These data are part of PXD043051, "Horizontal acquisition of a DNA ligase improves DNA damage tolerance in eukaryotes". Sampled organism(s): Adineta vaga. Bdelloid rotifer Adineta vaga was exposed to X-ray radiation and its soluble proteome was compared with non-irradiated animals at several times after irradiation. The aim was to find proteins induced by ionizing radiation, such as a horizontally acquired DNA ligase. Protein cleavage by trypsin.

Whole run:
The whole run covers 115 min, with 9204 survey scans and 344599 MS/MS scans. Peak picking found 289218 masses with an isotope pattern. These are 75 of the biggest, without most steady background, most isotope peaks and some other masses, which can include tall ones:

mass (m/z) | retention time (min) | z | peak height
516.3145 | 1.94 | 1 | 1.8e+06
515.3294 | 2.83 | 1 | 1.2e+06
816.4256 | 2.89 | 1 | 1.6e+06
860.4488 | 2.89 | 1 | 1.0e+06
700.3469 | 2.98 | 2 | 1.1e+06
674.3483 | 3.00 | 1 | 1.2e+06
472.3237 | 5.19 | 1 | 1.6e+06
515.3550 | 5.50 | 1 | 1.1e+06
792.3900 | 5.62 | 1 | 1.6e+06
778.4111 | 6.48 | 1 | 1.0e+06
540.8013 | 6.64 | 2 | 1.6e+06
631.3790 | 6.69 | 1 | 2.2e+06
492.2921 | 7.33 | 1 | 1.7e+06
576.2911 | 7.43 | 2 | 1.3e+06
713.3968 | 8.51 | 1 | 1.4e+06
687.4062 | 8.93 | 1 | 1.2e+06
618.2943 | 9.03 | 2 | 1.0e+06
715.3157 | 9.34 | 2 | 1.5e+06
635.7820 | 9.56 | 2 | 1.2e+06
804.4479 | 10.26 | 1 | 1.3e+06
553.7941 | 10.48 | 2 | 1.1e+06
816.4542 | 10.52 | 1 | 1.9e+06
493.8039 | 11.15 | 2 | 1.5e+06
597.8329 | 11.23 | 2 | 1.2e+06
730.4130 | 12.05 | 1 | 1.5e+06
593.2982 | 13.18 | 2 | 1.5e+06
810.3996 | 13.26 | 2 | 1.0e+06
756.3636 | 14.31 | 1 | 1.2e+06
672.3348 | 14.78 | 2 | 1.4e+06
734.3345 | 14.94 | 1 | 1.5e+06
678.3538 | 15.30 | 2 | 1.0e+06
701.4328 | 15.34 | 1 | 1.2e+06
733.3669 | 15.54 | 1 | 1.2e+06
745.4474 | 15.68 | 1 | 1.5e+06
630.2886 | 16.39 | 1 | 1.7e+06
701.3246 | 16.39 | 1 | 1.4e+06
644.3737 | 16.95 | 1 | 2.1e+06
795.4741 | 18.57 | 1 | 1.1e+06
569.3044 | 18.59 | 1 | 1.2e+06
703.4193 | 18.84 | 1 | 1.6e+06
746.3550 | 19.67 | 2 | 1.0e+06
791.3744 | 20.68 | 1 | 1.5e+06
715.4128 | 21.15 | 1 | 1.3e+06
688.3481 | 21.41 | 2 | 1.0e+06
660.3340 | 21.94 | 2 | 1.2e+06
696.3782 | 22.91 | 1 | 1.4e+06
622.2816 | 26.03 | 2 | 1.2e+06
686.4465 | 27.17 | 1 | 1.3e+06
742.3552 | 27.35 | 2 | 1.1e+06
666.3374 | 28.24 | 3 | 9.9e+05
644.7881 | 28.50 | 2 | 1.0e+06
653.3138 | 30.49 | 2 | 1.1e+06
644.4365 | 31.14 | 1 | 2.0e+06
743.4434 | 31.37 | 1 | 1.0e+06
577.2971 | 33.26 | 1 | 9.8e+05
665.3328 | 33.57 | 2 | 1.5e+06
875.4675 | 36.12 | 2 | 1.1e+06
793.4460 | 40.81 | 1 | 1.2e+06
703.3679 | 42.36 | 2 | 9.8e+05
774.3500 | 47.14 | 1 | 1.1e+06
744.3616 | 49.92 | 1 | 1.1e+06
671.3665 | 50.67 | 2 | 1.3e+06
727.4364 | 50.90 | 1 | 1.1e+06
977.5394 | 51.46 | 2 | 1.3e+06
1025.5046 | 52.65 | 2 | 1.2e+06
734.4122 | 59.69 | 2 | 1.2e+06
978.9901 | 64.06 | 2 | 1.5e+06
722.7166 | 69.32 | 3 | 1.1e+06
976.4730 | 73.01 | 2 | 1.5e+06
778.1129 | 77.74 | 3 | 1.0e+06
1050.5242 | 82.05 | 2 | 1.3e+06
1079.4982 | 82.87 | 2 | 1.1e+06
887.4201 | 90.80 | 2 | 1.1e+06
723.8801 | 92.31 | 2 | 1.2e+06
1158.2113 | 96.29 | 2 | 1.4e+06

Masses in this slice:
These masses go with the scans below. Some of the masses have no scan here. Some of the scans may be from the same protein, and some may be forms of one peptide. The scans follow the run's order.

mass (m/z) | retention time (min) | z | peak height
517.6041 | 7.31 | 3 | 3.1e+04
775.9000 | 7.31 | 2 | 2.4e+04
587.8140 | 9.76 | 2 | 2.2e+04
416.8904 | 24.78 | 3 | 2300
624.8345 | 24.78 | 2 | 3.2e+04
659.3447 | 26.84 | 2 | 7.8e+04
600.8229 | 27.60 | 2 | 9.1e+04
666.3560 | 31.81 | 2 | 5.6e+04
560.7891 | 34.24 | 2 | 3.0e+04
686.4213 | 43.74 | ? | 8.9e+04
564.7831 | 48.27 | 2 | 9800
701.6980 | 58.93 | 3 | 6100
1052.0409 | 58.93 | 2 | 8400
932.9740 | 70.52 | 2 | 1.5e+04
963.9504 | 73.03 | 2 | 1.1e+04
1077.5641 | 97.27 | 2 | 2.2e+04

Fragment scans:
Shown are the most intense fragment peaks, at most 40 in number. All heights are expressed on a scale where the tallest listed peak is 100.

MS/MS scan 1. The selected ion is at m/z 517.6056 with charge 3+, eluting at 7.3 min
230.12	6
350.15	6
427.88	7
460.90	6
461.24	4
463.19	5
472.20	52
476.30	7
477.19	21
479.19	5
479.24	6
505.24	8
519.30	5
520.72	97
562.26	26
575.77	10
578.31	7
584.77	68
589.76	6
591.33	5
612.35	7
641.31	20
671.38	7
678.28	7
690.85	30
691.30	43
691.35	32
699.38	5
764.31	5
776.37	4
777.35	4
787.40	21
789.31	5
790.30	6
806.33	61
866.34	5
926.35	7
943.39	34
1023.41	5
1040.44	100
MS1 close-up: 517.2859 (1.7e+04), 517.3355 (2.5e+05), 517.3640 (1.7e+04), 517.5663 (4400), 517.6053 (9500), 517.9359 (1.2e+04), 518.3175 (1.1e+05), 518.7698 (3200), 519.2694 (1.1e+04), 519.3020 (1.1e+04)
Annotation:
| m/z | ion |
|---|---|
| 1040.44 | y9 |
| 520.72 | y9 2+ |
| 584.77 | y10 2+ |
| 806.33 | y7 |
| 472.20 | y8 2+ |
| 691.30 | y6 |
| 943.39 | y8 |
| 691.35 | y12 2+ M+1 |
| 690.85 | y12 2+ |
| 562.26 | y5 |
| 641.31 | y11 2+ |
| 575.77 | y10-H2O 2+ |
| 505.24 | y4 |
| 926.35 | y8-NH3 |
| 427.88 | y11 3+ |
| 350.15 | internal-PHD |
| 460.90 | y12 3+ |
| 479.19 | internal-PHDE |
| 463.19 | y8-H2O 2+ |
| 1023.41 | y9-NH3 |
Best hit: AVVIKPHDEGSNER
Estimated probability: 0.99
Lower-ranked matches: n/a
Protein: Large ribosomal subunit protein eL27 (EDS130_LOCUS26439, A0A815BUW3, Adineta ricciae)

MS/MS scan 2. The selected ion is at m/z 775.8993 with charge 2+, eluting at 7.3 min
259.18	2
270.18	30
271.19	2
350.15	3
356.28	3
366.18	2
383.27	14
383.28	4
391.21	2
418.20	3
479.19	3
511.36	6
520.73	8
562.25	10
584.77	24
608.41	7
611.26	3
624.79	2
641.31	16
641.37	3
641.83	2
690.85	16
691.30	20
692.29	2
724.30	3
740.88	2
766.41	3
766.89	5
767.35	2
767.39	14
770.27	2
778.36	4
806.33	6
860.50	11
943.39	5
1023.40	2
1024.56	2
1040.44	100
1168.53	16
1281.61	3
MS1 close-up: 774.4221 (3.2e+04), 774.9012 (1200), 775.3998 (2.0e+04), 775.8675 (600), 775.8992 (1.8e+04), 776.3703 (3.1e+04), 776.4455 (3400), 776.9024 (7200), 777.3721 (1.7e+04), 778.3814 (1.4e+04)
The same neutral mass as scan 1, at another charge and at about the same time. Recurring here: that scan's y6, y7, y8, y9, y9 2+, y10 2+, y11 2+ and y12 2+.
Annotation:
| m/z | ion |
|---|---|
| 1040.44 | y9 |
| 270.18 | b3 |
| 584.77 | y10 2+ |
| 691.30 | y6 |
| 1168.53 | y10 |
| 641.31 | y11 2+ |
| 690.85 | y12 2+ |
| 767.39 | precursor-NH3 2+ |
| 383.27 | b4 |
| 860.50 | b8 |
| 562.25 | y5 |
| 520.73 | y9 2+ |
| 608.41 | b6 |
| 511.36 | b5 |
| 806.33 | y7 |
| 943.39 | y8 |
| 766.89 | precursor-H2O 2+ |
| 418.20 | y3 |
| 1281.61 | y11 |
| 479.19 | internal-PHDE |
| 1023.40 | y9-NH3 |
Best hit: AVVIKPHDEGSNER
Estimated probability: 0.99
Lower-ranked matches: n/a
Protein: Large ribosomal subunit protein eL27 (EDS130_LOCUS26439, A0A815BUW3, Adineta ricciae)

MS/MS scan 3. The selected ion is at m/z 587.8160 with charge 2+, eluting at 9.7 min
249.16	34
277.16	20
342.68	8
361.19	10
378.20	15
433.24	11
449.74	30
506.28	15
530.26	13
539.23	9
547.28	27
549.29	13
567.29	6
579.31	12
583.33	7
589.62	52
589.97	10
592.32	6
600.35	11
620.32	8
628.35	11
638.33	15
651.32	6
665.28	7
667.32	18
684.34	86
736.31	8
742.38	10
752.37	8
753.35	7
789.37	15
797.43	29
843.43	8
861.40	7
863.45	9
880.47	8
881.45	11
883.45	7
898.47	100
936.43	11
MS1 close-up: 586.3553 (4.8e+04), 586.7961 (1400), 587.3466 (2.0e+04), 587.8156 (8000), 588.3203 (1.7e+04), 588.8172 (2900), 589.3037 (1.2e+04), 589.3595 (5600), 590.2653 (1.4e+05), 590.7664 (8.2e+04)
Annotation:
| m/z | ion |
|---|---|
| 898.47 | y8 |
| 684.34 | y6 |
| 249.16 | a2 |
| 449.74 | y8 2+ |
| 797.43 | y7 |
| 547.28 | y5 |
| 277.16 | b2 |
| 667.32 | y6-NH3 |
| 506.28 | y9 2+ |
| 378.20 | b3 |
| 530.26 | y5-NH3 |
| 579.31 | precursor-NH3 2+ |
| 433.24 | y4 |
| 600.35 | a5 |
| 628.35 | b5 |
| 881.45 | y8-NH3 |
| 742.38 | b6 |
| 843.43 | b7 |
| 880.47 | y8-H2O |
| 342.68 | y6 2+ |
Best hit: YITIHNTANK
Estimated probability: 0.99
Lower-ranked matches: n/a
Protein: N-acetylmuramoyl-L-alanine amidase (EDS130_LOCUS11126, A0A816B939, Adineta ricciae)

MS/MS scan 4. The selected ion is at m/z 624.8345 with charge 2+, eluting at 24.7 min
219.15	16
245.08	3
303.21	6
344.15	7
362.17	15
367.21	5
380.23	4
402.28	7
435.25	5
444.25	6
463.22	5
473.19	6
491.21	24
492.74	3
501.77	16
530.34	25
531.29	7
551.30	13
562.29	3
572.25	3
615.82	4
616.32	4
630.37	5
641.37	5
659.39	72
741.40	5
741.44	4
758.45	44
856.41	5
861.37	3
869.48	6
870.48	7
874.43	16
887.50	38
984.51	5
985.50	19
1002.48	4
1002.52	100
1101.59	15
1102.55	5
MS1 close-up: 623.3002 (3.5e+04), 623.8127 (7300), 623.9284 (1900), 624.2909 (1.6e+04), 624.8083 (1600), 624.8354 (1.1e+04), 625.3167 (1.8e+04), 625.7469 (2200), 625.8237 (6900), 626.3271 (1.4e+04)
Annotation:
| m/z | ion |
|---|---|
| 1002.52 | y8 |
| 659.39 | y5 |
| 758.45 | y6 |
| 887.50 | y7 |
| 530.34 | y4 |
| 491.21 | b4 |
| 985.50 | y8-NH3 |
| 219.15 | a2 |
| 501.77 | y8 2+ |
| 362.17 | b3 |
| 1101.59 | y9 |
| 551.30 | y9 2+ |
| 870.48 | y7-NH3 |
| 402.28 | y3 |
| 444.25 | y7 2+ |
| 303.21 | y2 |
| 869.48 | y7-H2O |
| 641.37 | y5-H2O |
| 463.22 | a4 |
| 984.51 | y8-H2O |
| 435.25 | y7-H2O 2+ |
| 1102.55 | b9 |
| 616.32 | precursor-NH3 2+ |
| 615.82 | precursor-H2O 2+ |
| 245.08 | internal-DE |
Best hit: FVDEVEQVRK
Estimated probability: 0.99
Lower-ranked matches: n/a
Protein: AB hydrolase-1 domain-containing protein (EDS130_LOCUS40905, A0A815R9A3, Adineta ricciae)

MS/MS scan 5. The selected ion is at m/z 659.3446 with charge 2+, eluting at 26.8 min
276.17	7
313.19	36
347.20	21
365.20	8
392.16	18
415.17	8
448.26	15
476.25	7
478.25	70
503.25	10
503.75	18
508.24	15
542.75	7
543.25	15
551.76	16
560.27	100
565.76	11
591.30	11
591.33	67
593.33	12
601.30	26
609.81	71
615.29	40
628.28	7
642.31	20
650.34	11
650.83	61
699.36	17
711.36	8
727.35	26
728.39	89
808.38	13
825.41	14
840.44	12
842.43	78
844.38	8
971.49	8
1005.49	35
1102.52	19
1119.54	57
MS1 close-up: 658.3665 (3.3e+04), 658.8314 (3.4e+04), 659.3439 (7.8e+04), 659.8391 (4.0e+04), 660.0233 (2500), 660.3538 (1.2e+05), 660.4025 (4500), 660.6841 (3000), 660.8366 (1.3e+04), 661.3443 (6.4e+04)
Annotation:
| m/z | ion |
|---|---|
| 560.27 | y9 2+ |
| 728.39 | y6 |
| 842.43 | y7 |
| 609.81 | y10 2+ |
| 478.25 | y4 |
| 591.33 | y5 |
| 650.83 | precursor-NH3 2+ |
| 1119.54 | y9 |
| 313.19 | b3 |
| 1005.49 | y8 |
| 601.30 | y10-NH3 2+ |
| 727.35 | b6 |
| 347.20 | y3 |
| 1102.52 | y9-NH3 |
| 392.16 | internal-NYN |
| 699.36 | a6 |
| 551.76 | y9-NH3 2+ |
| 448.26 | a4 |
| 825.41 | y7-NH3 |
| 840.44 | b7 |
| 650.34 | precursor-H2O 2+ |
| 503.25 | y8 2+ |
| 711.36 | y6-NH3 |
| 971.49 | b8 |
| 415.17 | internal-YNH |
| 276.17 | y2 |
| 476.25 | b4 |
Best hit: VVNYNHLMATR
Estimated probability: 0.99
Lower-ranked matches: n/a
Protein: Large ribosomal subunit protein eL27 (EDS130_LOCUS26439, A0A815BUW3, Adineta ricciae)

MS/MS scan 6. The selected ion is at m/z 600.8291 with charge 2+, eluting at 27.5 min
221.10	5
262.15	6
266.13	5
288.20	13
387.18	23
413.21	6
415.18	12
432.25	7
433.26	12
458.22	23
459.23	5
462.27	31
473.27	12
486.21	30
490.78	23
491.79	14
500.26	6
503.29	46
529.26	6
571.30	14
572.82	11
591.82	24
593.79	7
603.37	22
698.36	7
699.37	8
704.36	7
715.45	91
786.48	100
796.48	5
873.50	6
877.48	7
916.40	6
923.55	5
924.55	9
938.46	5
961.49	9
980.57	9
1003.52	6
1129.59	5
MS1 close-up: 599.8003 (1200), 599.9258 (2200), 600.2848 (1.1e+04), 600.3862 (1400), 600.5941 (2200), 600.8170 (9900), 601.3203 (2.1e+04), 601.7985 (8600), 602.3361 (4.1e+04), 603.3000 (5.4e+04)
Annotation:
| m/z | ion |
|---|---|
| 786.48 | y8 |
| 715.45 | y7 |
| 503.29 | y5 |
| 462.27 | y9 2+ |
| 486.21 | b5 |
| 591.82 | precursor-H2O 2+ |
| 458.22 | a5 |
| 387.18 | a4 |
| 490.78 | y10 2+ |
| 415.18 | b4 |
| 980.57 | y10 |
| 698.36 | b7 |
| 432.25 | y4 |
| 262.15 | y2 |
| 923.55 | y9 |
| 266.13 | internal-GHA |
Best hit: GYGHALVAGISR
Estimated probability: 0.99
Lower-ranked matches: n/a
Protein: Large ribosomal subunit protein eL27 (EDS130_LOCUS26439, A0A815BUW3, Adineta ricciae)

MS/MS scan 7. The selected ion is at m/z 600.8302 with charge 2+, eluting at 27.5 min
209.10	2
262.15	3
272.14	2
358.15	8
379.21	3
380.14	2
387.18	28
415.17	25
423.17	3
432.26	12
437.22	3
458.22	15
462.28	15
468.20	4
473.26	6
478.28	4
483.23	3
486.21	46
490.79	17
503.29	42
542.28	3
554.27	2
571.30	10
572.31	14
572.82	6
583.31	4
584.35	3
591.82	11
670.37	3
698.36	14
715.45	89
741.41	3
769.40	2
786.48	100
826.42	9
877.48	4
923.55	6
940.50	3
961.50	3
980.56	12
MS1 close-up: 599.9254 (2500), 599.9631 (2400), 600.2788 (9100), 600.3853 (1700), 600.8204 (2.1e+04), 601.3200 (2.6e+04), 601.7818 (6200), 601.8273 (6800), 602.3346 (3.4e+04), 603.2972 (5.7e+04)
The same precursor as scan 6 and at about the same time. The peaks in common include scan 6's y4, y5, y7, y8, y9, y9 2+, y10 and y10 2+.
Annotation:
| m/z | ion |
|---|---|
| 786.48 | y8 |
| 715.45 | y7 |
| 486.21 | b5 |
| 503.29 | y5 |
| 387.18 | a4 |
| 415.17 | b4 |
| 490.79 | y10 2+ |
| 462.28 | y9 2+ |
| 458.22 | a5 |
| 698.36 | b7 |
| 980.56 | y10 |
| 432.26 | y4 |
| 591.82 | precursor-H2O 2+ |
| 826.42 | b9 |
| 358.15 | internal-YGH |
| 923.55 | y9 |
| 468.20 | b5-H2O |
| 379.21 | internal-GHAL |
| 262.15 | y2 |
| 584.35 | y6-H2O |
| 670.37 | a7 |
| 741.41 | a8 |
| 209.10 | internal-HA |
| 769.40 | b8 |
Best hit: GYGHALVAGISR
Estimated probability: 0.99
Lower-ranked matches: n/a
Protein: Large ribosomal subunit protein eL27 (EDS130_LOCUS26439, A0A815BUW3, Adineta ricciae)

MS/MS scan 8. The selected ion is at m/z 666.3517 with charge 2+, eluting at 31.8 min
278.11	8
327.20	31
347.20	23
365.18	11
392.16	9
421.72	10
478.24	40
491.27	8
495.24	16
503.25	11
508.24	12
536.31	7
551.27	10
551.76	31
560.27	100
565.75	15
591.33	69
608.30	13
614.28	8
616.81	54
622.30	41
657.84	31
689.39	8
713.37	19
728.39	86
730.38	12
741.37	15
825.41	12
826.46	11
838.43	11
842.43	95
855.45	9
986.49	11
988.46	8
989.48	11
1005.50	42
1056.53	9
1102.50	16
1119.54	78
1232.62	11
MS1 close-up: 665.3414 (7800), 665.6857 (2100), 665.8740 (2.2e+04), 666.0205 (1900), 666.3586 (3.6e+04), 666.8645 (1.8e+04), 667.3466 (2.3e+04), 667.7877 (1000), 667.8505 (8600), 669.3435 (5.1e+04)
Annotation:
| m/z | ion |
|---|---|
| 560.27 | y9 2+ |
| 842.43 | y7 |
| 728.39 | y6 |
| 1119.54 | y9 |
| 591.33 | y5 |
| 616.81 | y10 2+ |
| 1005.50 | y8 |
| 478.24 | y4 |
| 657.84 | precursor-NH3 2+ |
| 327.20 | b3 |
| 551.76 | y9-NH3 2+ |
| 347.20 | y3 |
| 713.37 | a6 |
| 1102.50 | y9-NH3 |
| 741.37 | b6 |
| 608.30 | y10-NH3 2+ |
| 825.41 | y7-NH3 |
| 503.25 | y8 2+ |
| 1232.62 | y10 |
| 551.27 | y9-H2O 2+ |
| 421.72 | y7 2+ |
| 1056.53 | b9 |
| 278.11 | internal-NY |
| 988.46 | y8-NH3 |
Best hit: VINYNHLMATR
Estimated probability: 0.99
Lower-ranked matches: n/a
Protein: a variant or close relative of Large ribosomal subunit protein eL27 (EDS130_LOCUS26439, A0A815BUW3, Adineta ricciae)

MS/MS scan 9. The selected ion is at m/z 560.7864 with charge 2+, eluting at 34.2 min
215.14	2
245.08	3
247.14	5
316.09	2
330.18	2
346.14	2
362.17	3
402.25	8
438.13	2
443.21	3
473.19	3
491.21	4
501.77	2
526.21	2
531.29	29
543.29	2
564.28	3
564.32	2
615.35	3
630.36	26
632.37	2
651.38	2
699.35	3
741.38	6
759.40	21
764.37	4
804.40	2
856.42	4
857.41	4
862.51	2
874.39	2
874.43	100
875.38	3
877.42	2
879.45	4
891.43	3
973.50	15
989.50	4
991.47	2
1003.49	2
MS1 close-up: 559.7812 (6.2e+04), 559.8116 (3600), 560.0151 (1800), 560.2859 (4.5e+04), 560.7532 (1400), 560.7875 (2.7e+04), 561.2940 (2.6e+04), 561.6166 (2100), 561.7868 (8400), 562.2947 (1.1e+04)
Relative to scan 4, the neutral mass is about 128.10 Da lighter. Recurring here: scan 4's b3 and b4. Moved by the same mass: scan 4's y4 to 402.25 (y3 here), y5 to 531.29 (y4 here), y6 to 630.36 (y5 here), y7 to 759.40 (y6 here), y8 to 874.43 (y7 here).
Annotation:
| m/z | ion |
|---|---|
| 874.43 | y7 |
| 531.29 | y4 |
| 630.36 | y5 |
| 759.40 | y6 |
| 973.50 | y8 |
| 402.25 | y3 |
| 247.14 | b2 |
| 856.42 | y7-H2O |
| 857.41 | y7-NH3 |
| 491.21 | b4 |
| 362.17 | b3 |
| 245.08 | internal-DE |
| 473.19 | internal-DEVE |
Best hit: FVDEVEQVR
Estimated probability: 0.99
Lower-ranked matches: n/a
Protein: AB hydrolase-1 domain-containing protein (EDS130_LOCUS40905, A0A815R9A3, Adineta ricciae)

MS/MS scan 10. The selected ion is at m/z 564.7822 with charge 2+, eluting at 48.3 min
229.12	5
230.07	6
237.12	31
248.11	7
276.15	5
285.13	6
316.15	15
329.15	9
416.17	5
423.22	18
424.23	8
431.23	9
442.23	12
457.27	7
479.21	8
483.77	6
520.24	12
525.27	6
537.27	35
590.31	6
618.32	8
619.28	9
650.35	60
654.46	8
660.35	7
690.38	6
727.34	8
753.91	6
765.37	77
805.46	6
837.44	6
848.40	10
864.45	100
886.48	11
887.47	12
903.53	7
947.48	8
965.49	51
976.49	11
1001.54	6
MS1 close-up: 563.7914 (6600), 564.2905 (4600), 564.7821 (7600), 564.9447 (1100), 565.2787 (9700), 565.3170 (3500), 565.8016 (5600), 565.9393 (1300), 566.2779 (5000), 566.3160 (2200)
Annotation:
| m/z | ion |
|---|---|
| 864.45 | y7 |
| 765.37 | y6 |
| 650.35 | y5 |
| 965.49 | y8 |
| 537.27 | y4 |
| 237.12 | a2 |
| 423.22 | y3 |
| 316.15 | internal-TVD |
| 520.24 | y4-NH3 |
| 442.23 | internal-VDIN |
| 947.48 | y8-H2O |
| 479.21 | b4 |
| 229.12 | internal-DI |
| 276.15 | y2 |
Best hit: YTVDINFEK
Estimated probability: 0.99
Lower-ranked matches: n/a
Protein: Large ribosomal subunit protein eL27 (EDS130_LOCUS26439, A0A815BUW3, Adineta ricciae)

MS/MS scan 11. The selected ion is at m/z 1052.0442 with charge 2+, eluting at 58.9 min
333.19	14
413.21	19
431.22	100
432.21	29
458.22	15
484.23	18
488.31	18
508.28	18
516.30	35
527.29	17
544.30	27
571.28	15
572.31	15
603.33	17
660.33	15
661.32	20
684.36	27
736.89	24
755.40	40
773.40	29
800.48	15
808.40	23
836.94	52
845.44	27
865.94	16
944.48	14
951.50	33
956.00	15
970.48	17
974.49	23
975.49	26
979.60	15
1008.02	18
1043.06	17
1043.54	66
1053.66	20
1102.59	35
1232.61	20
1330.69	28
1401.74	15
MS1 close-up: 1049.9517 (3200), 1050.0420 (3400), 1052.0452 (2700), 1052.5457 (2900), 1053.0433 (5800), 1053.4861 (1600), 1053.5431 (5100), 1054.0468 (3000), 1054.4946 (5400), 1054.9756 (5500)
Annotation: none made
Best hit: not identified

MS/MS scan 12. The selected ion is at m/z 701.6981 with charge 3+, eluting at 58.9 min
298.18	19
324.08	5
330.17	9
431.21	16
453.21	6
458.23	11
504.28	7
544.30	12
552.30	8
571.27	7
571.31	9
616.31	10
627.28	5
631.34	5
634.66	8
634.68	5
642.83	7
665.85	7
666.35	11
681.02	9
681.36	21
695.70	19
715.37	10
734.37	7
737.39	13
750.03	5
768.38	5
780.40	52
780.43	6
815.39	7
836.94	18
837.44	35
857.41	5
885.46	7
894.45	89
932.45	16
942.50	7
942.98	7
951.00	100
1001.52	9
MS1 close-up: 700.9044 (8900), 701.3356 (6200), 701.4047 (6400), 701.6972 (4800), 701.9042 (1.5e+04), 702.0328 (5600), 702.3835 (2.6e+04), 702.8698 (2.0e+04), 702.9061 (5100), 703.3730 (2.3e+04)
Annotation:
| m/z | ion |
|---|---|
| 951.00 | y17 2+ |
| 894.45 | y16 2+ |
| 780.40 | y14 2+ |
| 837.44 | y15 2+ M+1 |
| 695.70 | precursor-H2O 3+ |
| 836.94 | y15 2+ |
| 431.21 | b4 |
| 544.30 | b5 |
| 616.31 | y10 2+ |
| 330.17 | internal-TLD |
| 1001.52 | b10 |
| 885.46 | y16-H2O 2+ |
| 665.85 | y11 2+ |
| 631.34 | b6 |
Best hit: TTLDISAAVETE[+14.0157]NNQLE[+14.0157]VK
Estimated probability: 0.25
Lower-ranked matches: TTLDISAAVE[+14.0157]TE[+14.0157]NNQLEVK - 0.05; TTLDISAAVE[+14.0157]TENNQLE[+14.0157]VK - 0.05
Protein: Glutamate--cysteine ligase (EDS130_LOCUS6816, A0A813VI58, Adineta ricciae), if the peptide is right

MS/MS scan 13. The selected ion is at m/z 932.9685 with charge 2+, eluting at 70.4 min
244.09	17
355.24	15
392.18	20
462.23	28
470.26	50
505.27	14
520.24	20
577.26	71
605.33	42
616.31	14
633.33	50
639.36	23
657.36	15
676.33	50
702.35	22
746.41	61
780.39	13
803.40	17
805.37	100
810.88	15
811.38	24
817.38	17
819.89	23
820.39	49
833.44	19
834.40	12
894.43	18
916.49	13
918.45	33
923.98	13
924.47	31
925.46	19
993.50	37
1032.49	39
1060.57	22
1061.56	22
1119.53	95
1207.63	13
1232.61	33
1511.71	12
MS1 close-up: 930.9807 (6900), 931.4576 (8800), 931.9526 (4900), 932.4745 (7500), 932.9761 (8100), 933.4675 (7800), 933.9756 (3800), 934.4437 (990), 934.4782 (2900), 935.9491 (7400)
Annotation:
| m/z | ion |
|---|---|
| 805.37 | y7 |
| 1119.53 | y10 |
| 577.26 | y5 |
| 746.41 | b6 |
| 470.26 | b4 |
| 676.33 | y6 |
| 633.33 | b5 |
| 605.33 | a5 |
| 1032.49 | y9 |
| 1232.61 | y11 |
| 918.45 | y8 |
| 462.23 | y4 |
| 811.38 | y14-NH3 2+ |
| 819.89 | y14 2+ |
| 1061.56 | b9 M+1 |
| 1060.57 | b9 |
| 520.24 | internal-IQDY |
| 392.18 | internal-DYL |
| 833.44 | b7 |
| 244.09 | internal-QD |
| 355.24 | b3 |
| 810.88 | y14-H2O 2+ |
| 616.31 | b5-NH3 |
Best hit: IIQDYLSNLEVDADTR
Estimated probability: 0.65
Lower-ranked matches: IIQDYLSNIEVDADTR - 0.30
Protein: Glutamate--cysteine ligase (EDS130_LOCUS6816, A0A813VI58, Adineta ricciae)

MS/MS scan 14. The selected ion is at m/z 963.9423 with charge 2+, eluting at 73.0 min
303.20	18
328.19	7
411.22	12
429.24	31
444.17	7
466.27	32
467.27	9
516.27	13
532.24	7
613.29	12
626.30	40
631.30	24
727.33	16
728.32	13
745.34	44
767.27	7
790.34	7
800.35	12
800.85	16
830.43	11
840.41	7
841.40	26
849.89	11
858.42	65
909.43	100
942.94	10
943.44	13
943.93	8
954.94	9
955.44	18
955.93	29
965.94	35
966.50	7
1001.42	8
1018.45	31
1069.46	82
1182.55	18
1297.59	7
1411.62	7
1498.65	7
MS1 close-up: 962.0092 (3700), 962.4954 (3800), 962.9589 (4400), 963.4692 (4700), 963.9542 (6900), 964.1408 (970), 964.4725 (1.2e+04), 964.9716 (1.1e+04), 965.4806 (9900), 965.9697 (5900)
Annotation:
| m/z | ion |
|---|---|
| 909.43 | y7 |
| 1069.46 | y8 |
| 858.42 | b8 |
| 745.34 | b7 |
| 626.30 | y5 |
| 466.27 | y4 |
| 1018.45 | b9 |
| 429.24 | b4 |
| 955.93 | precursor-NH3 2+ M+1 |
| 841.40 | b8-NH3 |
| 631.30 | b6 |
| 955.44 | precursor-NH3 2+ |
| 303.20 | y3 |
| 1182.55 | y9 |
| 727.33 | b7-H2O |
| 800.85 | y13 2+ M+1 |
| 728.32 | b7-NH3 |
| 516.27 | b5 |
| 613.29 | b6-H2O |
| 800.35 | y13 2+ |
| 411.22 | b4-H2O |
| 830.43 | a8 |
| 849.89 | y14 2+ |
| 954.94 | precursor-H2O 2+ |
| 1001.42 | b9-NH3 |
| 328.19 | b3 |
| 444.17 | internal-C[+57.0215]PW |
| 1411.62 | y11 |
| 840.41 | b8-H2O |
| 1498.65 | y12 |
Best hit: IDVTSDNIC[+57.0215]PWC[+57.0215]YVGK
Estimated probability: 0.99
Lower-ranked matches: n/a
Protein: DSBA-like thioredoxin domain-containing protein (EDS130_LOCUS30600, A0A815DFD7, Adineta ricciae)

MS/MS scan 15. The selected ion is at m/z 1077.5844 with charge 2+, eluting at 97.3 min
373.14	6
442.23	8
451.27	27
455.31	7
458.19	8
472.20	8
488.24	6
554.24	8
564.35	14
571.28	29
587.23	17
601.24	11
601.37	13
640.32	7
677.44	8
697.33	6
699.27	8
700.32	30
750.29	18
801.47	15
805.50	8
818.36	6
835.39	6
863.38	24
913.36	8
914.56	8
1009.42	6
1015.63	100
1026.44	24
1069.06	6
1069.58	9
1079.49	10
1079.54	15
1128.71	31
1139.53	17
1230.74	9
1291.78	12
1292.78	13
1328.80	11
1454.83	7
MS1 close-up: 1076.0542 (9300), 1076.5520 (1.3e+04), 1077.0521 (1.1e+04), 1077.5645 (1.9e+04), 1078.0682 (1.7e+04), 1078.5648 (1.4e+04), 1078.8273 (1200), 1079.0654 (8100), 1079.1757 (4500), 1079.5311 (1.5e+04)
Annotation:
| m/z | ion |
|---|---|
| 1015.63 | y8 |
| 1128.71 | y9 |
| 700.32 | b6 |
| 571.28 | b5 |
| 451.27 | y3 |
| 1026.44 | b8 |
| 863.38 | b7 |
| 1139.53 | b9 |
| 564.35 | y4 |
| 1292.78 | y10 M+1 |
| 1291.78 | y10 |
| 472.20 | internal-VNEE |
| 805.50 | y6 |
| 458.19 | internal-DVNE |
| 554.24 | b5-NH3 |
| 677.44 | y5 |
| 442.23 | b4 |
| 1454.83 | y11 |
| 1069.06 | precursor-NH3 2+ |
| 1009.42 | b8-NH3 |
Best hit: IDVNEEYYLPIQLLYLR
Estimated probability: 0.99
Lower-ranked matches: n/a
Protein: Vacuolar protein sorting-associated protein (IZO911_LOCUS26979, A0A814UA80, Adineta steineri)

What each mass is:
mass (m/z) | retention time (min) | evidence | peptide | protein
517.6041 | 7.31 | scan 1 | AVVIKPHDEGSNER | Large ribosomal subunit protein eL27 (A0A815BUW3)
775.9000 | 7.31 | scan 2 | AVVIKPHDEGSNER | Large ribosomal subunit protein eL27 (A0A815BUW3)
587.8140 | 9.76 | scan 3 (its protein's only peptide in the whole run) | YITIHNTANK | N-acetylmuramoyl-L-alanine amidase (A0A816B939) (rests on one peptide)
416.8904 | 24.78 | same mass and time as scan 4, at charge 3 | FVDEVEQVRK | AB hydrolase-1 domain-containing protein (A0A815R9A3)
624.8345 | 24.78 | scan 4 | FVDEVEQVRK | AB hydrolase-1 domain-containing protein (A0A815R9A3)
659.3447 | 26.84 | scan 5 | VVNYNHLMATR | Large ribosomal subunit protein eL27 (A0A815BUW3)
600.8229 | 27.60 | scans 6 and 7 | GYGHALVAGISR | Large ribosomal subunit protein eL27 (A0A815BUW3)
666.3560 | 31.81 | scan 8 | VINYNHLMATR | a variant or close relative of Large ribosomal subunit protein eL27 (A0A815BUW3)
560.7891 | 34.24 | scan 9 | FVDEVEQVR | AB hydrolase-1 domain-containing protein (A0A815R9A3)
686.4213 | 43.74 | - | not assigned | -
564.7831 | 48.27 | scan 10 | YTVDINFEK | Large ribosomal subunit protein eL27 (A0A815BUW3)
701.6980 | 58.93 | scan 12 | TTLDISAAVETE[+14.0157]NNQLE[+14.0157]VK (only a guess) | Glutamate--cysteine ligase (A0A813VI58), if the peptide is right
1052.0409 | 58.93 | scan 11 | not assigned | -
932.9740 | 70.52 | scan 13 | IIQDYLSNLEVDADTR (I or L uncertain) | Glutamate--cysteine ligase (A0A813VI58)
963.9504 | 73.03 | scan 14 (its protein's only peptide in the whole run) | IDVTSDNIC[+57.0215]PWC[+57.0215]YVGK | DSBA-like thioredoxin domain-containing protein (A0A815DFD7) (rests on one peptide)
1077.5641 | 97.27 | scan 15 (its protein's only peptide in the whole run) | IDVNEEYYLPIQLLYLR | Vacuolar protein sorting-associated protein (A0A814UA80) (rests on one peptide)

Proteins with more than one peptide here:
- Scans 1, 2, 5, 6, 7, 8 and 10: 5 peptides of Large ribosomal subunit protein eL27 (EDS130_LOCUS26439, A0A815BUW3, Adineta ricciae) or of its close relatives.
- Scans 4 and 9: 2 peptides of AB hydrolase-1 domain-containing protein (EDS130_LOCUS40905, A0A815R9A3, Adineta ricciae). These scans cover residues 1963-1972 of its 2276 residues.